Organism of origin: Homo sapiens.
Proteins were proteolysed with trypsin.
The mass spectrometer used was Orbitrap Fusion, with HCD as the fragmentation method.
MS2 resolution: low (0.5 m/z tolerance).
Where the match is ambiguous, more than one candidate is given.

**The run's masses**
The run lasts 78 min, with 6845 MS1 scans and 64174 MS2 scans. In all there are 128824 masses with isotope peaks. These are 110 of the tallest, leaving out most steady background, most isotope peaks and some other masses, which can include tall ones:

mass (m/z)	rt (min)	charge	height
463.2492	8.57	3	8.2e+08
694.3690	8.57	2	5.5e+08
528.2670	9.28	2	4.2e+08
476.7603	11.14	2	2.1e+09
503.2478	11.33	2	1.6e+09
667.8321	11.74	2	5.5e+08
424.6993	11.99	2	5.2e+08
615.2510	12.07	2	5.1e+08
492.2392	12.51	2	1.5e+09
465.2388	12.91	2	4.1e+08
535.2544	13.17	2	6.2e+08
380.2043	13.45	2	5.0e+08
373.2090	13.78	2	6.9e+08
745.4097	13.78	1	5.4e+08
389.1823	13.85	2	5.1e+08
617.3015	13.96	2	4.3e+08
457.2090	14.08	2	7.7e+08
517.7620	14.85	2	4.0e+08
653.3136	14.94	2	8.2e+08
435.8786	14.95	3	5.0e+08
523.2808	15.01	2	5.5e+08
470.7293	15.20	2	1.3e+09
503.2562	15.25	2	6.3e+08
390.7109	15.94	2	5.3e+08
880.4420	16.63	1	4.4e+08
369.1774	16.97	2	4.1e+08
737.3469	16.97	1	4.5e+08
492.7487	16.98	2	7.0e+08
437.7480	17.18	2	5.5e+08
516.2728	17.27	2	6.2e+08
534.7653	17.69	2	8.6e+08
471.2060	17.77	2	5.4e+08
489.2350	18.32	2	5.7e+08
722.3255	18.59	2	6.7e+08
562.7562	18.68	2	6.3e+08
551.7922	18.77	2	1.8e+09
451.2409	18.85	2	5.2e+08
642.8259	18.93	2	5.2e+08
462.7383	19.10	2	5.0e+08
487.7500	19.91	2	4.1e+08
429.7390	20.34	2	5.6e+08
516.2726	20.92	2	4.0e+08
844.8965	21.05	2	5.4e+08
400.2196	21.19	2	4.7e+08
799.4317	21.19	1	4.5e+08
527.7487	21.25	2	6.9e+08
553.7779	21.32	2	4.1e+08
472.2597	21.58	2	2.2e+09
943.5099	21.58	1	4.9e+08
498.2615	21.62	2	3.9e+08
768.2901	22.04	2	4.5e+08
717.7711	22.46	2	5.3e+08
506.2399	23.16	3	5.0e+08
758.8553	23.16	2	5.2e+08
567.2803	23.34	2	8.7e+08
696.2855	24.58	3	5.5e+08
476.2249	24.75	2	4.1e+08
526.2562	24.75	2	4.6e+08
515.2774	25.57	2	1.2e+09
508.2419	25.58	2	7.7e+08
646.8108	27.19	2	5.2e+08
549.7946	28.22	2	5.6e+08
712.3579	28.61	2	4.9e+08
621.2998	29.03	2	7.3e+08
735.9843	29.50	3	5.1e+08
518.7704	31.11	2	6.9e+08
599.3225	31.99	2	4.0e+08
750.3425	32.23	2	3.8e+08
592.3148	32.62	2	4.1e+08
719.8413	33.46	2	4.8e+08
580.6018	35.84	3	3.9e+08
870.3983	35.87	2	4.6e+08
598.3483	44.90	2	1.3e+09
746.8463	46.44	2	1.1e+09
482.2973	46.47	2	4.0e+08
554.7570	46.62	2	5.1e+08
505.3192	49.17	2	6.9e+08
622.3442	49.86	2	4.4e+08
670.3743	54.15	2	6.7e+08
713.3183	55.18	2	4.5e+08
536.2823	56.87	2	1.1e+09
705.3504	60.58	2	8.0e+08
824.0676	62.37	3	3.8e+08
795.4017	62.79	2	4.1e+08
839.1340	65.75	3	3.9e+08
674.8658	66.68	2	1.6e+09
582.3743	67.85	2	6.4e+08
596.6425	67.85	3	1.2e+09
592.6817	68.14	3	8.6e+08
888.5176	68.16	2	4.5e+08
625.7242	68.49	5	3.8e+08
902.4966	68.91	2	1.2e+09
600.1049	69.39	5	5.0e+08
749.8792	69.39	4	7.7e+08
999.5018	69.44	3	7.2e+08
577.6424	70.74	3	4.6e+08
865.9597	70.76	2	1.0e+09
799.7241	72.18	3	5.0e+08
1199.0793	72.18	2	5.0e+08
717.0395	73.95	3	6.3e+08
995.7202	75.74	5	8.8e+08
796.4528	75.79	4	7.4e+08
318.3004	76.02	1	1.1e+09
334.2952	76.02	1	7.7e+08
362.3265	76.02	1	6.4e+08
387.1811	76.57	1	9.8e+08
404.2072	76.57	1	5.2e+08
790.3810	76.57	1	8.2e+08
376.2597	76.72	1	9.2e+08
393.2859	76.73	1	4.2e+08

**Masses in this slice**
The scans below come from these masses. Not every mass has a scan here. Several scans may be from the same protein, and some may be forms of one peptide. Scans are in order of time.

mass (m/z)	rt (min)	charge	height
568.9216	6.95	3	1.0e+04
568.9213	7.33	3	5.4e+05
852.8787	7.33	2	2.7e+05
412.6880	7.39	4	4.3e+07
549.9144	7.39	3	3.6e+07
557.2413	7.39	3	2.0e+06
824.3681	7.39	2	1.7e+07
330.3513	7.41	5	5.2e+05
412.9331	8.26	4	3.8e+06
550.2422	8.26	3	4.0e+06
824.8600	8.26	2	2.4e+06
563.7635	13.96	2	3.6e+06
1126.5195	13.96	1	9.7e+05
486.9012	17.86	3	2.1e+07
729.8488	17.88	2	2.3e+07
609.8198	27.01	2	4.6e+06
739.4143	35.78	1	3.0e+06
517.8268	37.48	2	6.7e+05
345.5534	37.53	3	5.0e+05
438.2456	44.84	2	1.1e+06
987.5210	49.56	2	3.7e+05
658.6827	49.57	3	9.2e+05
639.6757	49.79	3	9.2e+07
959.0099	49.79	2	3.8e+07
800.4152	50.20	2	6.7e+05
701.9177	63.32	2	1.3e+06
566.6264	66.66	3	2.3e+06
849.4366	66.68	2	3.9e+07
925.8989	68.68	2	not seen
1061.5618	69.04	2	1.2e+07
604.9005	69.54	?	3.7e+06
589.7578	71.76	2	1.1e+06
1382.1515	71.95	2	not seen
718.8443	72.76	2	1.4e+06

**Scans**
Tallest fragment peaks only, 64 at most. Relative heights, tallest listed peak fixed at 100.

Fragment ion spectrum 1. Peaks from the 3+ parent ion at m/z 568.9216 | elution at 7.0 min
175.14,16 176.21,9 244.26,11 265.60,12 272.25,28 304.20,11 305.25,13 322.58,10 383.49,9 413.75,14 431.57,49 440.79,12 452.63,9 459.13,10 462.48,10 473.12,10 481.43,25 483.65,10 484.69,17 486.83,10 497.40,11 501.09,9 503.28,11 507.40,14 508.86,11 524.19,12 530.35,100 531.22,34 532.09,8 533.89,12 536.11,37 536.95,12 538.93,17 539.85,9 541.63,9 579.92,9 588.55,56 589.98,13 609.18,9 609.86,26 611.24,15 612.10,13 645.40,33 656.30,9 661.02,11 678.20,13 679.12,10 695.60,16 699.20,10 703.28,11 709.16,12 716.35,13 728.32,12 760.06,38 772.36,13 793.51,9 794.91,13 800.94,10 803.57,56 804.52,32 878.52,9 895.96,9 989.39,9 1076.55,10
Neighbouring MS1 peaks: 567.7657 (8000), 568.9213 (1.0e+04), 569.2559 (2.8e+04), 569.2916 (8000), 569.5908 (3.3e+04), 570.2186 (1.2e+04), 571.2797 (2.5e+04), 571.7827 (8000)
Proposed sequence: VSYHHGNH(cam)ADPEER
ID confidence: 0.50
Alternative assignments: VSYHH(cam)GNHADPEER (confidence 0.20)
The site of the modification is ambiguous.
Peak identities for the first candidate: 175.14 [y1]; 304.20 [y2]; 530.35 [y4]; 645.40 [y5]; 716.35 [y6]; 541.63 [y9 2+]; 609.86 [y10 2+]; 678.20 [y11 2+]; 760.06 [y12 2+]; 803.57 [y13 2+]; 536.11 [y13 3+]; 244.26 [b4 2+]; 989.39 [b8]; 588.55 [b10 2+]; 531.22 [y4 13C]

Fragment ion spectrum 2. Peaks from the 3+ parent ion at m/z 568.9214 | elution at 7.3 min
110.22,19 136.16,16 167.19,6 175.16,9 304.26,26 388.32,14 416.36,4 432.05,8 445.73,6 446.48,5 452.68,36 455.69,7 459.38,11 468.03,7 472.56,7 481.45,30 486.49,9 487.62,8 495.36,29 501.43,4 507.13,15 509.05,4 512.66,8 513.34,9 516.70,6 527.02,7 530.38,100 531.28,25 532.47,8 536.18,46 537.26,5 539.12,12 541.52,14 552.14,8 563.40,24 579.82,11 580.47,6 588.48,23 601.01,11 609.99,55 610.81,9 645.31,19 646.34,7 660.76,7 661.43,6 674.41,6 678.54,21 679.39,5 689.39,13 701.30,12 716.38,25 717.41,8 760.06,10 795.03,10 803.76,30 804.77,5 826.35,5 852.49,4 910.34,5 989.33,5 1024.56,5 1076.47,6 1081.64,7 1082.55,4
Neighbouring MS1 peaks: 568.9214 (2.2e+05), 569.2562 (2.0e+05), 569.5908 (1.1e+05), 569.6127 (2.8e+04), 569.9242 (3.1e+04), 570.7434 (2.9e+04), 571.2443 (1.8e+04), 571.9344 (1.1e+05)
Proposed sequence: VSYHHGNH(cam)ADPEER
ID confidence: 0.90
Peak identities: 175.16 [y1]; 304.26 [y2]; 530.38 [y4]; 645.31 [y5]; 716.38 [y6]; 910.34 [y7]; 455.69 [y7 2+]; 1024.56 [y8]; 512.66 [y8 2+]; 1081.64 [y9]; 541.52 [y9 2+]; 609.99 [y10 2+]; 678.54 [y11 2+]; 452.68 [y11 3+]; 760.06 [y12 2+]; 507.13 [y12 3+]; 803.76 [y13 2+]; 536.18 [y13 3+]; 989.33 [b8]; 495.36 [b8 2+]; 588.48 [b10 2+]; 701.30 [b12 2+]; 601.01 [y10-H2O 2+]; 486.49 [b8-H2O 2+]; 459.38 [a4]; 110.22 [imm(H)]; 136.16 [imm(Y)]; 531.28 [y4 13C]; 646.34 [y5 13C]; 717.41 [y6 13C]; 1082.55 [y9 13C]

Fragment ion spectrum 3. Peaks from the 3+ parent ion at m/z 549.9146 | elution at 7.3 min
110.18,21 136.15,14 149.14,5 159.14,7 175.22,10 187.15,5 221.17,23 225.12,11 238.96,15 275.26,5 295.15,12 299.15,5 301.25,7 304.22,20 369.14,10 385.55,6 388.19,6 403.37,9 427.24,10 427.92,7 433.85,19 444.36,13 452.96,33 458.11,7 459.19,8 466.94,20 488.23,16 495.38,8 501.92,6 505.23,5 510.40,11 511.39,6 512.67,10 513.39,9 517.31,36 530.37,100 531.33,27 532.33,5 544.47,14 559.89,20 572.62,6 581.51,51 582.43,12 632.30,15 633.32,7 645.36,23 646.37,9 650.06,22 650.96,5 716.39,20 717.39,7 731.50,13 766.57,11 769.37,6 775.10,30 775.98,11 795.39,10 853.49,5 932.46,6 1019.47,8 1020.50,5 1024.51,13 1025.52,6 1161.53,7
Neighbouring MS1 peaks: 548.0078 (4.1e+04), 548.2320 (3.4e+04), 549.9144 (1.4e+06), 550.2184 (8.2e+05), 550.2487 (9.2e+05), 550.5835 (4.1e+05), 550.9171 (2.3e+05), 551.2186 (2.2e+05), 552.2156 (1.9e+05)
Against scan 2, this peptide measures about 57.02 Da lighter. Shared peaks include that scan's y1, y2, y4, y5 and y6. Shifted by that mass, divided by the ion's charge: scan 2's b8 to 932.46, b8 2+ to 466.94, b10 2+ to 559.89, y7 to 853.49, y7 2+ to 427.24.
Proposed sequence: VSYHHGNHADPEER
ID confidence: 0.99
Peak identities: 175.22 [y1]; 304.22 [y2]; 530.37 [y4]; 645.36 [y5]; 716.39 [y6]; 853.49 [y7]; 427.24 [y7 2+]; 1024.51 [y9]; 512.67 [y9 2+]; 1161.53 [y10]; 581.51 [y10 2+]; 650.06 [y11 2+]; 433.85 [y11 3+]; 731.50 [y12 2+]; 488.23 [y12 3+]; 775.10 [y13 2+]; 517.31 [y13 3+]; 187.15 [b2]; 795.39 [b7]; 932.46 [b8]; 466.94 [b8 2+]; 559.89 [b10 2+]; 159.14 [a2]; 110.18 [imm(H)]; 136.15 [imm(Y)]; 531.33 [y4 13C]; 646.37 [y5 13C]; 717.39 [y6 13C]; 1025.52 [y9 13C]

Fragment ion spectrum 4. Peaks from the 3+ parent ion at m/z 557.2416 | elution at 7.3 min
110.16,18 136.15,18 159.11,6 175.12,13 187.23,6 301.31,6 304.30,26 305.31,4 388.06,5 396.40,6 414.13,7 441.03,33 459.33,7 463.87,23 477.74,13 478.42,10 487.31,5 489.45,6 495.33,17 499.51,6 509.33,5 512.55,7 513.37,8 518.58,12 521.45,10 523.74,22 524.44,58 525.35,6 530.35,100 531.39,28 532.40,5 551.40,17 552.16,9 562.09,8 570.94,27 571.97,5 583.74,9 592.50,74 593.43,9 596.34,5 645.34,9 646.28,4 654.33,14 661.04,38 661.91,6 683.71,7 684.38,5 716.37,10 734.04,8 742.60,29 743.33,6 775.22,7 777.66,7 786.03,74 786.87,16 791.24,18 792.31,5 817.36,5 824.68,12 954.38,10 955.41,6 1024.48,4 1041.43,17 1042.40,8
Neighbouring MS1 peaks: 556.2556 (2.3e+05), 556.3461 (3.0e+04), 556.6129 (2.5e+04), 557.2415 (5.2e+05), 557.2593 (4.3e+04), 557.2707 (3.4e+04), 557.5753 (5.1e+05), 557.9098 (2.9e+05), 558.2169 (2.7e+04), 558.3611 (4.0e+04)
Proposed sequence: no reliable match

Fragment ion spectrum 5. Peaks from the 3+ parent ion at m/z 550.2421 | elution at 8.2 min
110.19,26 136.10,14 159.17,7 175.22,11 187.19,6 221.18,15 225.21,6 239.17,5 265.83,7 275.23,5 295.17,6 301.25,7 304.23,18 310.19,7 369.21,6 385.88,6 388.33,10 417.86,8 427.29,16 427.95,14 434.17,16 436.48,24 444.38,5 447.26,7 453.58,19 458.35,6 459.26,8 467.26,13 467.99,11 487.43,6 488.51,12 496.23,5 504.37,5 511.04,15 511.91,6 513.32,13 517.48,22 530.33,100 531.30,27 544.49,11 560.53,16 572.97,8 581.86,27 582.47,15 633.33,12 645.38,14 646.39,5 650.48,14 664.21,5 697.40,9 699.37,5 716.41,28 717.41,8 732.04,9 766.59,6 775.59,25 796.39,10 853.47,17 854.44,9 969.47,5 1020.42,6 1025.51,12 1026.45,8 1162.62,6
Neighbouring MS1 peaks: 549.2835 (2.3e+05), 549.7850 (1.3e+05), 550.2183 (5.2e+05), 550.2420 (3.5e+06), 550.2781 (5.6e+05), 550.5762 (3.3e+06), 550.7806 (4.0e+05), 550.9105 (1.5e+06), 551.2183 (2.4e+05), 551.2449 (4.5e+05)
Against scan 3, the neutral mass is about 0.98 Da heavier. The peaks in common include scan 3's y7, y7 2+, y10 2+, y11 2+, y11 3+, y12 3+, y13 2+ and y13 3+.
Proposed sequence: VSYHHGN(deam)HADPEER
ID confidence: 0.95
Peak identities: 175.22 [y1]; 304.23 [y2]; 530.33 [y4]; 265.83 [y4 2+]; 645.38 [y5]; 716.41 [y6]; 853.47 [y7]; 427.29 [y7 2+]; 1025.51 [y9]; 1162.62 [y10]; 581.86 [y10 2+]; 388.33 [y10 3+]; 650.48 [y11 2+]; 434.17 [y11 3+]; 732.04 [y12 2+]; 488.51 [y12 3+]; 775.59 [y13 2+]; 517.48 [y13 3+]; 187.19 [b2]; 487.43 [b4]; 796.39 [b7]; 467.26 [b8 2+]; 560.53 [b10 2+]; 699.37 [y6-NH3]; 504.37 [y9-H2O 2+]; 572.97 [y10-H2O 2+]; 766.59 [y13-H2O 2+]; 458.35 [b8-H2O 2+]; 159.17 [a2]; 459.26 [a4]; 513.32 [y9 2+ or y4-NH3]; 544.49 [p-H2O 3+]; 110.19 [imm(H)]; 136.10 [imm(Y)]; 531.30 [y4 13C]; 646.39 [y5 13C]; 717.41 [y6 13C]; 854.44 [y7 13C]; 1026.45 [y9 13C]

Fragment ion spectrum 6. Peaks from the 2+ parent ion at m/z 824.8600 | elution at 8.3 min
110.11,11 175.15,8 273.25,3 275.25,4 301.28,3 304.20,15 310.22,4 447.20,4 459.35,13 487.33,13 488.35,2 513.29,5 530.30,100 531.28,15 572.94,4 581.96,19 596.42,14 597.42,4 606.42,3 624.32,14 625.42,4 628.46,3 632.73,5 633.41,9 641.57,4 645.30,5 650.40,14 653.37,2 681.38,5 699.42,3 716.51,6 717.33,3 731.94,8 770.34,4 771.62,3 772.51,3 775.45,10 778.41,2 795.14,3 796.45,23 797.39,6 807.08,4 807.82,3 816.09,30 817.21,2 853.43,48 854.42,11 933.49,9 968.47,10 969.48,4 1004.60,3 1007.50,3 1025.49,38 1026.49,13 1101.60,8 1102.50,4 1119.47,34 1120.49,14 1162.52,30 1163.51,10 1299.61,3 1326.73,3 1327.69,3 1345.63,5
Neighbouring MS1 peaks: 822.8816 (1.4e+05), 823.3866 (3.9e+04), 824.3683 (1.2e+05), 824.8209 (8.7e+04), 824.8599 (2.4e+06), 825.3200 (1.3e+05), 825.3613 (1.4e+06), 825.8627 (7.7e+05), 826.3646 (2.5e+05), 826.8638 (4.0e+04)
Same neutral mass as scan 5, in a different charge state and at about the same time. Shared peaks include that scan's y6, y7, y9, y10, y10 2+, y11 2+, y12 2+ and y13 2+.
Proposed sequence: VSYHHGN(deam)HADPEER
ID confidence: 0.95
Peak identities: 175.15 [y1]; 304.20 [y2]; 530.30 [y4]; 645.30 [y5]; 716.51 [y6]; 853.43 [y7]; 968.47 [y8]; 1025.49 [y9]; 1162.52 [y10]; 581.96 [y10 2+]; 1299.61 [y11]; 650.40 [y11 2+]; 731.94 [y12 2+]; 775.45 [y13 2+]; 487.33 [b4]; 624.32 [b5]; 681.38 [b6]; 796.45 [b7]; 933.49 [b8]; 1004.60 [b9]; 1119.47 [b10]; 1345.63 [b12]; 699.42 [y6-NH3]; 1007.50 [y9-H2O]; 606.42 [b5-H2O]; 778.41 [b7-H2O]; 1101.60 [b10-H2O]; 1327.69 [b12-H2O]; 459.35 [a4]; 596.42 [a5]; 653.37 [a6]; 816.09 [p-H2O 2+]; 110.11 [imm(H)]; 488.35 [b4 13C]; 531.28 [y4 13C]; 625.42 [b5 13C]; 717.33 [y6 13C]; 797.39 [b7 13C]; 854.42 [y7 13C]; 969.48 [y8 13C]; 1026.49 [y9 13C]; 1120.49 [b10 13C]; 1163.51 [y10 13C]

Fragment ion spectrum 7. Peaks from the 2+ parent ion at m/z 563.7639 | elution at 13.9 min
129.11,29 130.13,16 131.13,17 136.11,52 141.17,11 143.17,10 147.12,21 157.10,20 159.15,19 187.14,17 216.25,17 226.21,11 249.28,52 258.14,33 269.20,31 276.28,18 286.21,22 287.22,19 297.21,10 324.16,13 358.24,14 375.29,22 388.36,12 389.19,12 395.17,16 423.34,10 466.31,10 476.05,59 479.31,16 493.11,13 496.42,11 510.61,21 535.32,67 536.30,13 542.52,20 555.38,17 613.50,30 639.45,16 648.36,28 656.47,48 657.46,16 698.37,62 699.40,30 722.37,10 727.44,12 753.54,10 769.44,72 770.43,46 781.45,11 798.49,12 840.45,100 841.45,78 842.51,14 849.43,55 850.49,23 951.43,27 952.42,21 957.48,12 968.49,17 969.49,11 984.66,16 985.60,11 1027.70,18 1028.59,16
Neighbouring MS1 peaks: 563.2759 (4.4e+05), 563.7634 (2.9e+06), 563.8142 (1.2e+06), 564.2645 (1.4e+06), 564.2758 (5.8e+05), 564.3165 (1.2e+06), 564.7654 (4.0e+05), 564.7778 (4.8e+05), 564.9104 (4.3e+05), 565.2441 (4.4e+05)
Proposed sequence: ASQAAYC(cam)VEK
ID confidence: 0.99
Peak identities: 147.12 [y1]; 276.28 [y2]; 375.29 [y3]; 535.32 [y4]; 698.37 [y5]; 769.44 [y6]; 840.45 [y7]; 968.49 [y8]; 159.15 [b2]; 287.22 [b3]; 358.24 [b4]; 129.11 [y1-H2O]; 951.43 [y8-NH3]; 141.17 [b2-H2O]; 269.20 [b3-H2O]; 131.13 [a2]; 136.11 [imm(Y)]; 536.30 [y4 13C]; 699.40 [y5 13C]; 770.43 [y6 13C]; 952.42 [y8-NH3 13C]; 969.49 [y8 13C]

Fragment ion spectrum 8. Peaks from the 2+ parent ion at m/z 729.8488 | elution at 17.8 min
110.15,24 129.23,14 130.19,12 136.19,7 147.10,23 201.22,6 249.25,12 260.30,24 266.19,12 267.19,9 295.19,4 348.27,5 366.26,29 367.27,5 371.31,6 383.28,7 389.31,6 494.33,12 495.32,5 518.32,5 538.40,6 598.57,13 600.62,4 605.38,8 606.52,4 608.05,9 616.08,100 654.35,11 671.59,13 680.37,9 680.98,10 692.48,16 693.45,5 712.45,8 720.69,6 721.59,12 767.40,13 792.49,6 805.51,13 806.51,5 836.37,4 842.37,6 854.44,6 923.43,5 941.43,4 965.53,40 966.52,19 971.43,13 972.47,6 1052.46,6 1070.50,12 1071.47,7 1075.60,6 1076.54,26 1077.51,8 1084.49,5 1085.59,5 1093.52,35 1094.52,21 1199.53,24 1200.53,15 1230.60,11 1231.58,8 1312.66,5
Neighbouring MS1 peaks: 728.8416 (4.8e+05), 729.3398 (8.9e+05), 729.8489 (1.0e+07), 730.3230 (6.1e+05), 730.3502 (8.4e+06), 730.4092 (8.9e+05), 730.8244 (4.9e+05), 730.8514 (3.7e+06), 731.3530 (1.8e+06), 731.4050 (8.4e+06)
Proposed sequence: VEHQC(cam)LSSEELK
ID confidence: 0.99
Peak identities: 147.10 [y1]; 260.30 [y2]; 389.31 [y3]; 518.32 [y4]; 605.38 [y5]; 692.48 [y6]; 805.51 [y7]; 965.53 [y8]; 1093.52 [y9]; 1230.60 [y10]; 616.08 [y10 2+]; 680.37 [y11 2+]; 366.26 [b3]; 494.33 [b4]; 654.35 [b5]; 767.40 [b6]; 854.44 [b7]; 941.43 [b8]; 1070.50 [b9]; 1199.53 [b10]; 1312.66 [b11]; 129.23 [y1-H2O]; 371.31 [y3-H2O]; 1075.60 [y9-H2O]; 1076.54 [y9-NH3]; 538.40 [y9-H2O 2+]; 671.59 [y11-H2O 2+]; 348.27 [b3-H2O]; 836.37 [b7-H2O]; 923.43 [b8-H2O]; 1052.46 [b9-H2O]; 201.22 [a2]; 110.15 [imm(H)]; 367.27 [b3 13C]; 495.32 [b4 13C]; 606.52 [y5 13C]; 693.45 [y6 13C]; 806.51 [y7 13C]; 966.52 [y8 13C]; 1071.47 [b9 13C]; 1077.51 [y9-NH3 13C]; 1094.52 [y9 13C]; 1200.53 [b10 13C]; 1231.58 [y10 13C]

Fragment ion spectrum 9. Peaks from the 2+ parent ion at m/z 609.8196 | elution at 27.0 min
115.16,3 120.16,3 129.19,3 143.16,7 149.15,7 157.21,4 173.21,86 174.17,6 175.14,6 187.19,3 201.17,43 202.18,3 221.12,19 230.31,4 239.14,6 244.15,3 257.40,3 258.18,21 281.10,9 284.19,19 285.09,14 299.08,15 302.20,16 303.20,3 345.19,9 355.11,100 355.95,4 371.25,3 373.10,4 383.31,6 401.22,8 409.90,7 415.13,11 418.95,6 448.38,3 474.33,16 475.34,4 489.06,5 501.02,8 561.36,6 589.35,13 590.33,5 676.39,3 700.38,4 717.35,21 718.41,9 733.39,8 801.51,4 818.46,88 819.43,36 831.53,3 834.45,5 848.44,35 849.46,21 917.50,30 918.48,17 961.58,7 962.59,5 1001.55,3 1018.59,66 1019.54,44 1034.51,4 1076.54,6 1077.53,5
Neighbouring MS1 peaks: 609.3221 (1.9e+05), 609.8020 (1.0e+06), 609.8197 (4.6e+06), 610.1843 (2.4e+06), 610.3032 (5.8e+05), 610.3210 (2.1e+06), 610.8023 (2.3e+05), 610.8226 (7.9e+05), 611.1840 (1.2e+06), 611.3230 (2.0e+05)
Proposed sequence: SITVTQDEGIR
ID confidence: 0.99
Peak identities: 175.14 [y1]; 345.19 [y3]; 474.33 [y4]; 589.35 [y5]; 717.35 [y6]; 818.46 [y7]; 409.90 [y7 2+]; 917.50 [y8]; 1018.59 [y9]; 201.17 [b2]; 302.20 [b3]; 401.22 [b4]; 157.21 [y1-H2O]; 700.38 [y6-NH3]; 1001.55 [y9-NH3]; 284.19 [b3-H2O]; 383.31 [b4-H2O]; 173.21 [a2]; 475.34 [y4 13C]; 590.33 [y5 13C]; 718.41 [y6 13C]; 819.43 [y7 13C]; 918.48 [y8 13C]; 1019.54 [y9 13C]

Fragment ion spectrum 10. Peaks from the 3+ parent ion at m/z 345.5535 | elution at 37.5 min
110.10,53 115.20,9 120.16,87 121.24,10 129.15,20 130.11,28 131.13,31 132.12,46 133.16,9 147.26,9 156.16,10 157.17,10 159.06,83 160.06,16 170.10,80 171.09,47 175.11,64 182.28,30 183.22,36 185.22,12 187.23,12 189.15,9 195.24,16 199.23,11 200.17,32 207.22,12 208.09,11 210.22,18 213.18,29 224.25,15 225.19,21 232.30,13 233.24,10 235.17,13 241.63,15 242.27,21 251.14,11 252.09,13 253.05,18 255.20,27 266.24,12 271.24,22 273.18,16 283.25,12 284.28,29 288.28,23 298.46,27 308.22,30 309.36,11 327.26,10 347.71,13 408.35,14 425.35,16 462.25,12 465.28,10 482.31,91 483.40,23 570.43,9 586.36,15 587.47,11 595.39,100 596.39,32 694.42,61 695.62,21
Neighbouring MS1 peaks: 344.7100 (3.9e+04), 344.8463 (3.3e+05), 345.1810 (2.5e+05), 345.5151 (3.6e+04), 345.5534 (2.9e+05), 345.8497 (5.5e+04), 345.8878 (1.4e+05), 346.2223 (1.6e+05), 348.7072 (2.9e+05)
Proposed sequence: LQVVLGHLR
ID confidence: 0.99
Peak identities: 175.11 [y1]; 288.28 [y2]; 425.35 [y3]; 482.31 [y4]; 241.63 [y4 2+]; 595.39 [y5]; 298.46 [y5 2+]; 694.42 [y6]; 347.71 [y6 2+]; 308.22 [y8 3+]; 271.24 [y2-NH3]; 225.19 [b2-NH3]; 110.10 [imm(H)]; 483.40 [y4 13C]; 596.39 [y5 13C]; 695.62 [y6 13C]

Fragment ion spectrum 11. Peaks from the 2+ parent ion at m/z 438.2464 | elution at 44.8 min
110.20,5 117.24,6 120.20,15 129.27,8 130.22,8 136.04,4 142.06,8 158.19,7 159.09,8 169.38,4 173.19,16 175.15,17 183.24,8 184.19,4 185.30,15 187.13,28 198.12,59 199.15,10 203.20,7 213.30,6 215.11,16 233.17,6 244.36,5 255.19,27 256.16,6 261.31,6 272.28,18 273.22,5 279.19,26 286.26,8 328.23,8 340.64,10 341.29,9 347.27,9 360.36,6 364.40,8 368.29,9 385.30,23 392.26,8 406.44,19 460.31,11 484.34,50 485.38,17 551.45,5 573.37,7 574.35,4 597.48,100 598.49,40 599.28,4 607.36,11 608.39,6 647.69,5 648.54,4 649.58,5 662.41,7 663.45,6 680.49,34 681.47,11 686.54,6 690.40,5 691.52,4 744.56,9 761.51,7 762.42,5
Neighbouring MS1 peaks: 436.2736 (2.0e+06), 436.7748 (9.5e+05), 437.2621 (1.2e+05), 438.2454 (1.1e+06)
Proposed sequence: M(ox)MLVLPR
ID confidence: 0.55
Alternative assignments: MM(ox)LVLPR (confidence 0.45)
The site of the modification is ambiguous.
Peak identities for the first candidate: 175.15 [y1]; 272.28 [y2]; 385.30 [y3]; 484.34 [y4]; 597.48 [y5]; 279.19 [b2]; 392.26 [b3]; 158.19 [y1-NH3]; 255.19 [y2-NH3]; 368.29 [y3-NH3]; 120.20 [a1]; 485.38 [y4 13C]; 598.49 [y5 13C]

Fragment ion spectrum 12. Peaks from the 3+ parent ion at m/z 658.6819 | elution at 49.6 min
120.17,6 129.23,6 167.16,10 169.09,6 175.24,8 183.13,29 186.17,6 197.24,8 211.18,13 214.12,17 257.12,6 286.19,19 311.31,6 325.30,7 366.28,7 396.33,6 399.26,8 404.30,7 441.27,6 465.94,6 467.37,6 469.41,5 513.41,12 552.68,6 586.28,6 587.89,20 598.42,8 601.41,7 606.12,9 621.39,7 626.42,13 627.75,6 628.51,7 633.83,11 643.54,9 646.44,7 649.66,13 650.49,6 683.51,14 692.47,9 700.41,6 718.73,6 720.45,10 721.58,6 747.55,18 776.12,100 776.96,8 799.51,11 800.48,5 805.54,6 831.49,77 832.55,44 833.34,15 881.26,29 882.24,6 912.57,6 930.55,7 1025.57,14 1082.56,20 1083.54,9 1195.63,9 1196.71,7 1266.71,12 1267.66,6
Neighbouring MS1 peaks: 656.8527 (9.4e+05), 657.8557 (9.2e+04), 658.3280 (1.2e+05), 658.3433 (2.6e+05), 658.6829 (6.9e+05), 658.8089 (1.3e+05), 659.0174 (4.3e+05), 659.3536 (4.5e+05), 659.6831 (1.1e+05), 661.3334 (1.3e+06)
Proposed sequence: VNPLGGAVALGH(cam)PLGC(cam)TGAR
ID confidence: 0.75
Peak identities: 175.24 [y1]; 404.30 [y4]; 621.39 [y6]; 831.49 [y8]; 1025.57 [y9]; 513.41 [y9 2+]; 1082.56 [y10]; 1195.63 [y11]; 598.42 [y11 2+]; 399.26 [y11 3+]; 1266.71 [y12]; 633.83 [y12 2+]; 683.51 [y13 2+]; 747.55 [y15 2+]; 776.12 [y16 2+]; 881.26 [y18 2+]; 587.89 [y18 3+]; 214.12 [b2]; 286.19 [y3-NH3]; 186.17 [a2]; 396.33 [a4]; 1083.54 [y10 13C]; 1196.71 [y11 13C]; 1267.66 [y12 13C]

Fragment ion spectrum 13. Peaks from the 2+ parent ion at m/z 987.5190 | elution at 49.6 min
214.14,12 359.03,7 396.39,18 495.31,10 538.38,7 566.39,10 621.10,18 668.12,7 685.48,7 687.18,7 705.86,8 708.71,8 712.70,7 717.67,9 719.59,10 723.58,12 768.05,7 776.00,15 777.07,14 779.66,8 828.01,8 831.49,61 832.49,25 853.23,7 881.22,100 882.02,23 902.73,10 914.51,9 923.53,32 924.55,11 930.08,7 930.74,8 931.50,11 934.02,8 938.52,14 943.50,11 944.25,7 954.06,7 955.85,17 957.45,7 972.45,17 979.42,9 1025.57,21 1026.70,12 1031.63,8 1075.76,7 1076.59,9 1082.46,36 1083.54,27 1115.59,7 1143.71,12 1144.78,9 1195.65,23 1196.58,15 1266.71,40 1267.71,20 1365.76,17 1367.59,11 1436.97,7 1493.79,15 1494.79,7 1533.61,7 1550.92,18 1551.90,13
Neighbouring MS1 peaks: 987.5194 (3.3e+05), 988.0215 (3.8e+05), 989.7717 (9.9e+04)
Proposed sequence: VNPLGGAVALGH(cam)PLGC(cam)TGAR
ID confidence: 0.90
Peak identities: 831.49 [y8]; 1025.57 [y9]; 1082.46 [y10]; 1195.65 [y11]; 1266.71 [y12]; 1365.76 [y13]; 1436.97 [y14]; 1493.79 [y15]; 1550.92 [y16]; 776.00 [y16 2+]; 881.22 [y18 2+]; 214.14 [b2]; 538.38 [b6]; 779.66 [b9]; 1143.71 [b12]; 621.10 [b13 2+]; 705.86 [b15 2+]; 931.50 [b11-H2O]; 396.39 [a4]; 832.49 [y8 13C]; 1026.70 [y9 13C]; 1083.54 [y10 13C]; 1144.78 [b12 13C]; 1196.58 [y11 13C]; 1267.71 [y12 13C]; 1494.79 [y15 13C]; 1551.90 [y16 13C]

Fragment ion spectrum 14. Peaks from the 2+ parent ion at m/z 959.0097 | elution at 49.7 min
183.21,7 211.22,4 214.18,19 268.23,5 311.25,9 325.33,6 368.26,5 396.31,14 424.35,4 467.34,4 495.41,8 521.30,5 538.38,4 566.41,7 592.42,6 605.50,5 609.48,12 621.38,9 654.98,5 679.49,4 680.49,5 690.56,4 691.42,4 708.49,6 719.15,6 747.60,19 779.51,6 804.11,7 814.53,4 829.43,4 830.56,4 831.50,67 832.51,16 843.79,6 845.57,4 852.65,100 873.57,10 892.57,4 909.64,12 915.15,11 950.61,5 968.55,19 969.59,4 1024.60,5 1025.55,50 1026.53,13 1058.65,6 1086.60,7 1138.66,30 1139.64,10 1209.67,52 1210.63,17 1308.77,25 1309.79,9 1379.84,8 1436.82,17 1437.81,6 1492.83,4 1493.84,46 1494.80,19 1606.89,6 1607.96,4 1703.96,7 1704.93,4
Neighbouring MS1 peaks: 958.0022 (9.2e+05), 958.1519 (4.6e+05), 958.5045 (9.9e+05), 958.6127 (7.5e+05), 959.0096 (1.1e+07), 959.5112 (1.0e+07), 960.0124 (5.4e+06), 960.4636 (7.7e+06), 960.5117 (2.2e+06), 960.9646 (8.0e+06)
Relative to scan 13, this peptide measures about 57.02 Da lighter. The peaks in common include scan 13's b2, b6, b9 and y8. Moved by the same mass: that scan's b12 to 1086.60, y9 to 968.55, y10 to 1025.55, y11 to 1138.66, y12 to 1209.67.
Proposed sequence: VNPLGGAVALGHPLGC(cam)TGAR
ID confidence: 0.99
Peak identities: 621.38 [y6]; 831.50 [y8]; 968.55 [y9]; 1025.55 [y10]; 1138.66 [y11]; 1209.67 [y12]; 605.50 [y12 2+]; 1308.77 [y13]; 654.98 [y13 2+]; 1379.84 [y14]; 1436.82 [y15]; 719.15 [y15 2+]; 1493.84 [y16]; 747.60 [y16 2+]; 1606.89 [y17]; 804.11 [y17 2+]; 1703.96 [y18]; 852.65 [y18 2+]; 909.64 [y19 2+]; 214.18 [b2]; 311.25 [b3]; 424.35 [b4]; 538.38 [b6]; 609.48 [b7]; 708.49 [b8]; 779.51 [b9]; 892.57 [b10]; 1086.60 [b12]; 814.53 [y8-NH3]; 521.30 [b6-NH3]; 592.42 [b7-NH3]; 396.31 [a4]; 680.49 [a8]; 1058.65 [a12]; 832.51 [y8 13C]; 969.59 [y9 13C]; 1026.53 [y10 13C]; 1139.64 [y11 13C]; 1210.63 [y12 13C]; 1309.79 [y13 13C]; 1437.81 [y15 13C]; 1494.80 [y16 13C]; 1607.96 [y17 13C]; 1704.93 [y18 13C]

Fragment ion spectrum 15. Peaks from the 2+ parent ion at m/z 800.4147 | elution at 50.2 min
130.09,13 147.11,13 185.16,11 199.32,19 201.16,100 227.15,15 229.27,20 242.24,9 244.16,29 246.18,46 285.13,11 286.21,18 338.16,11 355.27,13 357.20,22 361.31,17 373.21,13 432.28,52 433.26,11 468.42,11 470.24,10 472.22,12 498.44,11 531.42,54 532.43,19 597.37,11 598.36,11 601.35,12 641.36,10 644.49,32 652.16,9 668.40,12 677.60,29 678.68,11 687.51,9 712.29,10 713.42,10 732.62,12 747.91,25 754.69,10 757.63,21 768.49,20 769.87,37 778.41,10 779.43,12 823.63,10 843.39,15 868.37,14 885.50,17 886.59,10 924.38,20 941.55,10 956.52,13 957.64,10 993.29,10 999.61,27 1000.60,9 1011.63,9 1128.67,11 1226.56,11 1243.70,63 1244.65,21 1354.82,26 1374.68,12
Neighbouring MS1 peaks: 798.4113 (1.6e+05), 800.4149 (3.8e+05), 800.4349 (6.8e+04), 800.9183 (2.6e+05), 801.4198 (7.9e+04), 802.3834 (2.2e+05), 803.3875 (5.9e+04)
Proposed sequence: DIQDENQLLVADVK
ID confidence: 0.99
Peak identities: 147.11 [y1]; 246.18 [y2]; 361.31 [y3]; 432.28 [y4]; 531.42 [y5]; 644.49 [y6]; 757.63 [y7]; 885.50 [y8]; 999.61 [y9]; 1128.67 [y10]; 1243.70 [y11]; 357.20 [b3]; 472.22 [b4]; 601.35 [b5]; 843.39 [b7]; 956.52 [b8]; 130.09 [y1-NH3]; 201.16 [a2]; 229.27 [b2 or y2-NH3]; 1354.82 [b12 or y12-NH3]; 433.26 [y4 13C]; 532.43 [y5 13C]; 886.59 [y8 13C]; 1000.60 [y9 13C]; 1244.65 [y11 13C]

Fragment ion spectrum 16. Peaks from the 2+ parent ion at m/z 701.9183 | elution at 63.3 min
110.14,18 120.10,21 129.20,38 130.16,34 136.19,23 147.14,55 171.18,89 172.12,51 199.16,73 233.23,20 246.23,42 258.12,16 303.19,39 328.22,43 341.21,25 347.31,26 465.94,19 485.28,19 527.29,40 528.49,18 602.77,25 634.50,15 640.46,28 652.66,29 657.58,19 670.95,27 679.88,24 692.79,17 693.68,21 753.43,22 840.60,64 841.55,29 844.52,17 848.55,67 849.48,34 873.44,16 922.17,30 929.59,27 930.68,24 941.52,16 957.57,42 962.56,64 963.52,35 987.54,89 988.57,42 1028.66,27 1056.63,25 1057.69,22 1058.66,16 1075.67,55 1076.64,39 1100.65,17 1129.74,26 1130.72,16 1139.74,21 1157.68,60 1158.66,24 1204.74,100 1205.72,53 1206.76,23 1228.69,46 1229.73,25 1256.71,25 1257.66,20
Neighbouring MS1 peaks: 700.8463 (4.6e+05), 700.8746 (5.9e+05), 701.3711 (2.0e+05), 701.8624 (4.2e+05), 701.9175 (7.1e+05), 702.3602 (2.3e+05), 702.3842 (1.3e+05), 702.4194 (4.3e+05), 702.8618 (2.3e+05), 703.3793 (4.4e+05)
Proposed sequence: unknown

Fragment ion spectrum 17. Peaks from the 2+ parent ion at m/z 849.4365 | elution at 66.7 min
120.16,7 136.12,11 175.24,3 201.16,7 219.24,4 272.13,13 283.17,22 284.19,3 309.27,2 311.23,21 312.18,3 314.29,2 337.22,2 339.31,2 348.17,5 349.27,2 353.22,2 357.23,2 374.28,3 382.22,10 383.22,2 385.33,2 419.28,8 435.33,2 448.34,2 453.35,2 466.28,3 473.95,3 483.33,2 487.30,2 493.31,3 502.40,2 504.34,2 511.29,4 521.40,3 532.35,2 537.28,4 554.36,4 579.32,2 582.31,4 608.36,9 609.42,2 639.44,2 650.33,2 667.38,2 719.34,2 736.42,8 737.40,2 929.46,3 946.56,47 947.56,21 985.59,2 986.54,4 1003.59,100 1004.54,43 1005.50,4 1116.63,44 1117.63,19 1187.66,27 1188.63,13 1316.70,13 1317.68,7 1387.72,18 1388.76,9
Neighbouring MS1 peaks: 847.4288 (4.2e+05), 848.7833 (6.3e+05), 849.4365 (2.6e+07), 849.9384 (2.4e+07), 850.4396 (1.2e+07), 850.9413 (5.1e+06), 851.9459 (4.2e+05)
Proposed sequence: YFAEALGPLQSFQAR
ID confidence: 0.99
Peak identities: 175.24 [y1]; 374.28 [y3]; 521.40 [y4]; 608.36 [y5]; 736.42 [y6]; 946.56 [y8]; 473.95 [y8 2+]; 1003.59 [y9]; 502.40 [y9 2+]; 1116.63 [y10]; 1187.66 [y11]; 1316.70 [y12]; 1387.72 [y13]; 311.23 [b2]; 382.22 [b3]; 511.29 [b4]; 582.31 [b5]; 929.46 [y8-NH3]; 985.59 [y9-H2O]; 986.54 [y9-NH3]; 283.17 [a2]; 483.33 [a4]; 554.36 [a5]; 120.16 [imm(F)]; 383.22 [b3 13C]; 609.42 [y5 13C]; 737.40 [y6 13C]; 947.56 [y8 13C]; 1004.54 [y9 13C]; 1117.63 [y10 13C]; 1188.63 [y11 13C]; 1317.68 [y12 13C]; 1388.76 [y13 13C]

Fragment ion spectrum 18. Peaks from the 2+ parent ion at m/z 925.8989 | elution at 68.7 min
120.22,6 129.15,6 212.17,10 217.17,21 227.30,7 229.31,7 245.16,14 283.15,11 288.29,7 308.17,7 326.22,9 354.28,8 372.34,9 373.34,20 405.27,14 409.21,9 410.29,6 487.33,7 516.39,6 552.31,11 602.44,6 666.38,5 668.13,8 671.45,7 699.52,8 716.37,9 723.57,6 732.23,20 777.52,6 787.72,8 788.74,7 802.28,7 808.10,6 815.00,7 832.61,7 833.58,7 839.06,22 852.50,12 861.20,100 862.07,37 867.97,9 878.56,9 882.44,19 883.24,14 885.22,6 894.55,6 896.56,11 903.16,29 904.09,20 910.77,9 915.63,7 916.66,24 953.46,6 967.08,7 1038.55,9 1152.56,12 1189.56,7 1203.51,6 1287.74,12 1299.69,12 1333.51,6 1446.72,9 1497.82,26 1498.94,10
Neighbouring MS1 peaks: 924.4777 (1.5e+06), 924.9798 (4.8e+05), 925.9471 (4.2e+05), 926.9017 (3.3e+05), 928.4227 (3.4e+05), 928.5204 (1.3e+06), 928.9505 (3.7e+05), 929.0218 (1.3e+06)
Proposed sequence: PFC(cam)FFNC(cam)YLDNPEK
ID confidence: 0.99
Peak identities: 373.34 [y3]; 487.33 [y4]; 602.44 [y5]; 878.56 [y7]; 1038.55 [y8]; 1152.56 [y9]; 1299.69 [y10]; 1446.72 [y11]; 245.16 [b2]; 405.27 [b3]; 552.31 [b4]; 699.52 [b5]; 129.15 [y1-H2O]; 227.30 [b2-H2O]; 217.17 [a2]; 671.45 [a5]; 120.22 [imm(F)]

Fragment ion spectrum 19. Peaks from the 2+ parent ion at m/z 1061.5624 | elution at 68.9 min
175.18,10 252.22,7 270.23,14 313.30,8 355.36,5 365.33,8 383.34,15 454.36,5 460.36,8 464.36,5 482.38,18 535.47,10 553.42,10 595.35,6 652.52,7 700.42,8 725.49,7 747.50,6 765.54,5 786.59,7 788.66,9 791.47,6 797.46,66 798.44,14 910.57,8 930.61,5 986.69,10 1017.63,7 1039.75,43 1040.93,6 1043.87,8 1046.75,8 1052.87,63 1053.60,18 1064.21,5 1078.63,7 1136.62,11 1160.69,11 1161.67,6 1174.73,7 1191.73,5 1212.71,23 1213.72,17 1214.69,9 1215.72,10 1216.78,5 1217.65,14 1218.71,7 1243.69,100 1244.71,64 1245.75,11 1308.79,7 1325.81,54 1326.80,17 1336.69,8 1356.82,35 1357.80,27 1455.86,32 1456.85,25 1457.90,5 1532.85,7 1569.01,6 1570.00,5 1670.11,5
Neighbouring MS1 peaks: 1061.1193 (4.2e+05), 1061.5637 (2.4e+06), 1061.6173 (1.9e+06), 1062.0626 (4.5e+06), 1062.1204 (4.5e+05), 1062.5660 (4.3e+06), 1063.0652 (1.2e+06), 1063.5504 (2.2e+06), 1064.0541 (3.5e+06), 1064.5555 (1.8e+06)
Proposed sequence: IAQFLSDIPETVPLSTVNR with a sodium ion in place of a proton (+21.982 Da); the site is not settled
ID confidence: 0.40
Peak identities: 175.18 [y1]; 786.59 [y7]; 986.69 [y9]; 1212.71 [y11]; 1325.81 [y12]; 313.30 [b3]; 460.36 [b4]; 797.46 [b7]; 910.57 [b8]; 1136.62 [b10]; 1336.69 [b12]; 1532.85 [y14-NH3]; 1052.87 [p-H2O 2+]; 798.44 [b7 13C]; 1213.72 [y11 13C]; 1326.80 [y12 13C]

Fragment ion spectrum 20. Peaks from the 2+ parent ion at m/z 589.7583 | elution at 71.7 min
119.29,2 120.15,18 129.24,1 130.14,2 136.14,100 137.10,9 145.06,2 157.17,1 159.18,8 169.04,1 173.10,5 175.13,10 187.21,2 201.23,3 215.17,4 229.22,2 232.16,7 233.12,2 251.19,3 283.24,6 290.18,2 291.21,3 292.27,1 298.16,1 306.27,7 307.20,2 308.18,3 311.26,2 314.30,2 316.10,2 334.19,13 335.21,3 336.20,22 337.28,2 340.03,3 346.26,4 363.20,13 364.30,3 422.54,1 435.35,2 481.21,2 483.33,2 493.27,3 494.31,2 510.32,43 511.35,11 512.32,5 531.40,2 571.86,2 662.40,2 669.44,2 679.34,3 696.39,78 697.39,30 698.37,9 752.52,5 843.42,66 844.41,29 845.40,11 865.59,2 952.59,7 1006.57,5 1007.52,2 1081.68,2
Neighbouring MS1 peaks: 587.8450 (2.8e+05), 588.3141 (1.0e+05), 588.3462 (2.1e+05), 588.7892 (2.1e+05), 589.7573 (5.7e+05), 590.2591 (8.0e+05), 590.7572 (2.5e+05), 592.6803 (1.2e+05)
Proposed sequence: DGYFWFMGR
ID confidence: 0.99
Peak identities: 175.13 [y1]; 232.16 [y2]; 363.20 [y3]; 510.32 [y4]; 696.39 [y5]; 843.42 [y6]; 1006.57 [y7]; 173.10 [b2]; 336.20 [b3]; 669.44 [b5]; 215.17 [y2-NH3]; 346.26 [y3-NH3]; 493.27 [y4-NH3]; 679.34 [y5-NH3]; 145.06 [a2]; 308.18 [a3]; 120.15 [imm(F)]; 136.14 [imm(Y)]; 159.18 [imm(W)]; 364.30 [y3 13C]; 511.35 [y4 13C]; 697.39 [y5 13C]; 844.41 [y6 13C]; 1007.52 [y7 13C]

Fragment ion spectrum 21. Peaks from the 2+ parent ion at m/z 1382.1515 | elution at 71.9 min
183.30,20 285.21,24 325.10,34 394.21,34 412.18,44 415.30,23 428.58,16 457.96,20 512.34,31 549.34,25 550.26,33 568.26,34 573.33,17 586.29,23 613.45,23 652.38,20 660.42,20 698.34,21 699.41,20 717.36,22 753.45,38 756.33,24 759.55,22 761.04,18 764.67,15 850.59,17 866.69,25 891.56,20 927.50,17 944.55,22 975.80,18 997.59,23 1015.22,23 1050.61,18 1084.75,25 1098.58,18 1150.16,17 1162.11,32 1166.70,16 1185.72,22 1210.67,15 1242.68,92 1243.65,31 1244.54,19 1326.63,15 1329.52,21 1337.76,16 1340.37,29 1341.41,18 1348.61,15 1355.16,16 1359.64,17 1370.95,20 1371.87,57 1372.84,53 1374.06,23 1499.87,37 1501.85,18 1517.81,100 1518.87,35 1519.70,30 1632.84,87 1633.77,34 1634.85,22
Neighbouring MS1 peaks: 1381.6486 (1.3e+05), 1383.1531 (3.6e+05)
Proposed sequence: unknown

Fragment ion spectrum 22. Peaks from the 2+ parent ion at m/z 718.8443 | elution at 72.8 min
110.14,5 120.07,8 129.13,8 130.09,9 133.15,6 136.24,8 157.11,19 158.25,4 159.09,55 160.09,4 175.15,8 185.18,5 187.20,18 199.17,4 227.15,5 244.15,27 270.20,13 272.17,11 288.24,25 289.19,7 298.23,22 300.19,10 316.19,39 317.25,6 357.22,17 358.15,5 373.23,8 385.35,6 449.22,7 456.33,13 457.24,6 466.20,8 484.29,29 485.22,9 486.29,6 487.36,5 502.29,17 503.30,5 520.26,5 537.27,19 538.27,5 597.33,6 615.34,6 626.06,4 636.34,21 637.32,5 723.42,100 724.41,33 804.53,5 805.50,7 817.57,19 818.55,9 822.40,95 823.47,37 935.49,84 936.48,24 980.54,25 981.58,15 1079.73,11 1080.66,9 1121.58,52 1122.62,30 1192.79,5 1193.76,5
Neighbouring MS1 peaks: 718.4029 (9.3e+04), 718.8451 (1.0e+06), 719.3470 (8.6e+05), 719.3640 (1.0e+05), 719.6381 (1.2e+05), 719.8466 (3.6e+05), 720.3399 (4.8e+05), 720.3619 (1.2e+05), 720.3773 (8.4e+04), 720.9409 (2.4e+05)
Proposed sequence: EWWLVSVAC(cam)MR
ID confidence: 0.99
Peak identities: 175.15 [y1]; 466.20 [y3]; 537.27 [y4]; 636.34 [y5]; 723.42 [y6]; 822.40 [y7]; 935.49 [y8]; 1121.58 [y9]; 316.19 [b2]; 502.29 [b3]; 615.34 [b4]; 157.11 [y1-H2O]; 449.22 [y3-NH3]; 520.26 [y4-NH3]; 804.53 [y7-H2O]; 805.50 [y7-NH3]; 298.23 [b2-H2O]; 484.29 [b3-H2O]; 597.33 [b4-H2O]; 288.24 [a2 or y2-H2O]; 159.09 [imm(W)]; 485.22 [b3-H2O 13C]; 503.30 [b3 13C]; 538.27 [y4 13C]; 637.32 [y5 13C]; 724.41 [y6 13C]; 823.47 [y7 13C]; 936.48 [y8 13C]; 1122.62 [y9 13C]

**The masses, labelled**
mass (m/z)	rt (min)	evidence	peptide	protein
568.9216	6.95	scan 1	VSYHHGNH(cam)ADPEER (uncertain)	PIPOX, if the peptide is right
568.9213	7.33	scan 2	VSYHHGNH(cam)ADPEER	PIPOX
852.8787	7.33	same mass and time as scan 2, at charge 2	VSYHHGNH(cam)ADPEER	PIPOX
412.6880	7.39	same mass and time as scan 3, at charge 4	VSYHHGNHADPEER	PIPOX
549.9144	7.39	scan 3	VSYHHGNHADPEER	PIPOX
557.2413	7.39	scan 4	unlabelled	-
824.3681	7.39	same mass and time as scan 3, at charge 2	VSYHHGNHADPEER	PIPOX
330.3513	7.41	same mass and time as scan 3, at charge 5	VSYHHGNHADPEER	PIPOX
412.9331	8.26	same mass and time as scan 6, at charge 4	VSYHHGN(deam)HADPEER	PIPOX
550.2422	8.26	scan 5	VSYHHGN(deam)HADPEER	PIPOX
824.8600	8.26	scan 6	VSYHHGN(deam)HADPEER	PIPOX
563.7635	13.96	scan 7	ASQAAYC(cam)VEK	ACAA1
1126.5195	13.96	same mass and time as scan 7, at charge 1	ASQAAYC(cam)VEK	ACAA1
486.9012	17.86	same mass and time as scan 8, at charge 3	VEHQC(cam)LSSEELK	PIPOX
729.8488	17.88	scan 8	VEHQC(cam)LSSEELK	PIPOX
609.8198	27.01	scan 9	SITVTQDEGIR	ACAA1
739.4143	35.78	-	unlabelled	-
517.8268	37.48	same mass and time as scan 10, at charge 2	LQVVLGHLR	ACAA1
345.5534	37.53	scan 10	LQVVLGHLR	ACAA1
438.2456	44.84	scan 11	M(ox)MLVLPR (site uncertain)	ACSM5
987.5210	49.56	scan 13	VNPLGGAVALGH(cam)PLGC(cam)TGAR	ACAA1
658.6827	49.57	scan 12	VNPLGGAVALGH(cam)PLGC(cam)TGAR (uncertain)	ACAA1, if the peptide is right
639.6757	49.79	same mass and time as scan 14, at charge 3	VNPLGGAVALGHPLGC(cam)TGAR	ACAA1
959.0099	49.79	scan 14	VNPLGGAVALGHPLGC(cam)TGAR	ACAA1
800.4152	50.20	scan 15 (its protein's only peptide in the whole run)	DIQDENQLLVADVK	STX11 (rests on one peptide)
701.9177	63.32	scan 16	unlabelled	-
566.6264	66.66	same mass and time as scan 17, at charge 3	YFAEALGPLQSFQAR	SULT1A1 (or a close relative)
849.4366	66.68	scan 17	YFAEALGPLQSFQAR	SULT1A1 (or a close relative)
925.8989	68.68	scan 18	PFC(cam)FFNC(cam)YLDNPEK	ACSM5
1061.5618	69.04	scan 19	IAQFLSDIPETVPLSTVNR, carrying a sodium ion in place of a proton (+21.982 Da) at an undetermined site (only a guess)	ACAA1, if the peptide is right
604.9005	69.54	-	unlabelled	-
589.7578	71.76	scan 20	DGYFWFMGR	ACSM5
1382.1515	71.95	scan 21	unlabelled	-
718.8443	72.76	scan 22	EWWLVSVAC(cam)MR	ACSM5

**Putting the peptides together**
- Scans 2, 3, 5, 6 and 8: 2 peptides of Peroxisomal sarcosine oxidase (PIPOX, Q9P0Z9). These scans cover residues 115-126 and 270-283 of its 390 residues. Scan 1 may belong here too.
- Scans 7, 9, 10, 13 and 14: 4 peptides of 3-ketoacyl-CoA thiolase, peroxisomal (ACAA1, P09110). These scans cover residues 4-12, 239-249, 349-358 and 366-385 of its 424 residues. Scans 12 and 19 may belong here too.
- Scans 11, 18, 20 and 22: 4 peptides of Acyl-coenzyme A synthetase ACSM5, mitochondrial (ACSM5, Q6NUN0). These scans cover residues 118-124, 127-137, 428-441 and 462-470 of its 579 residues.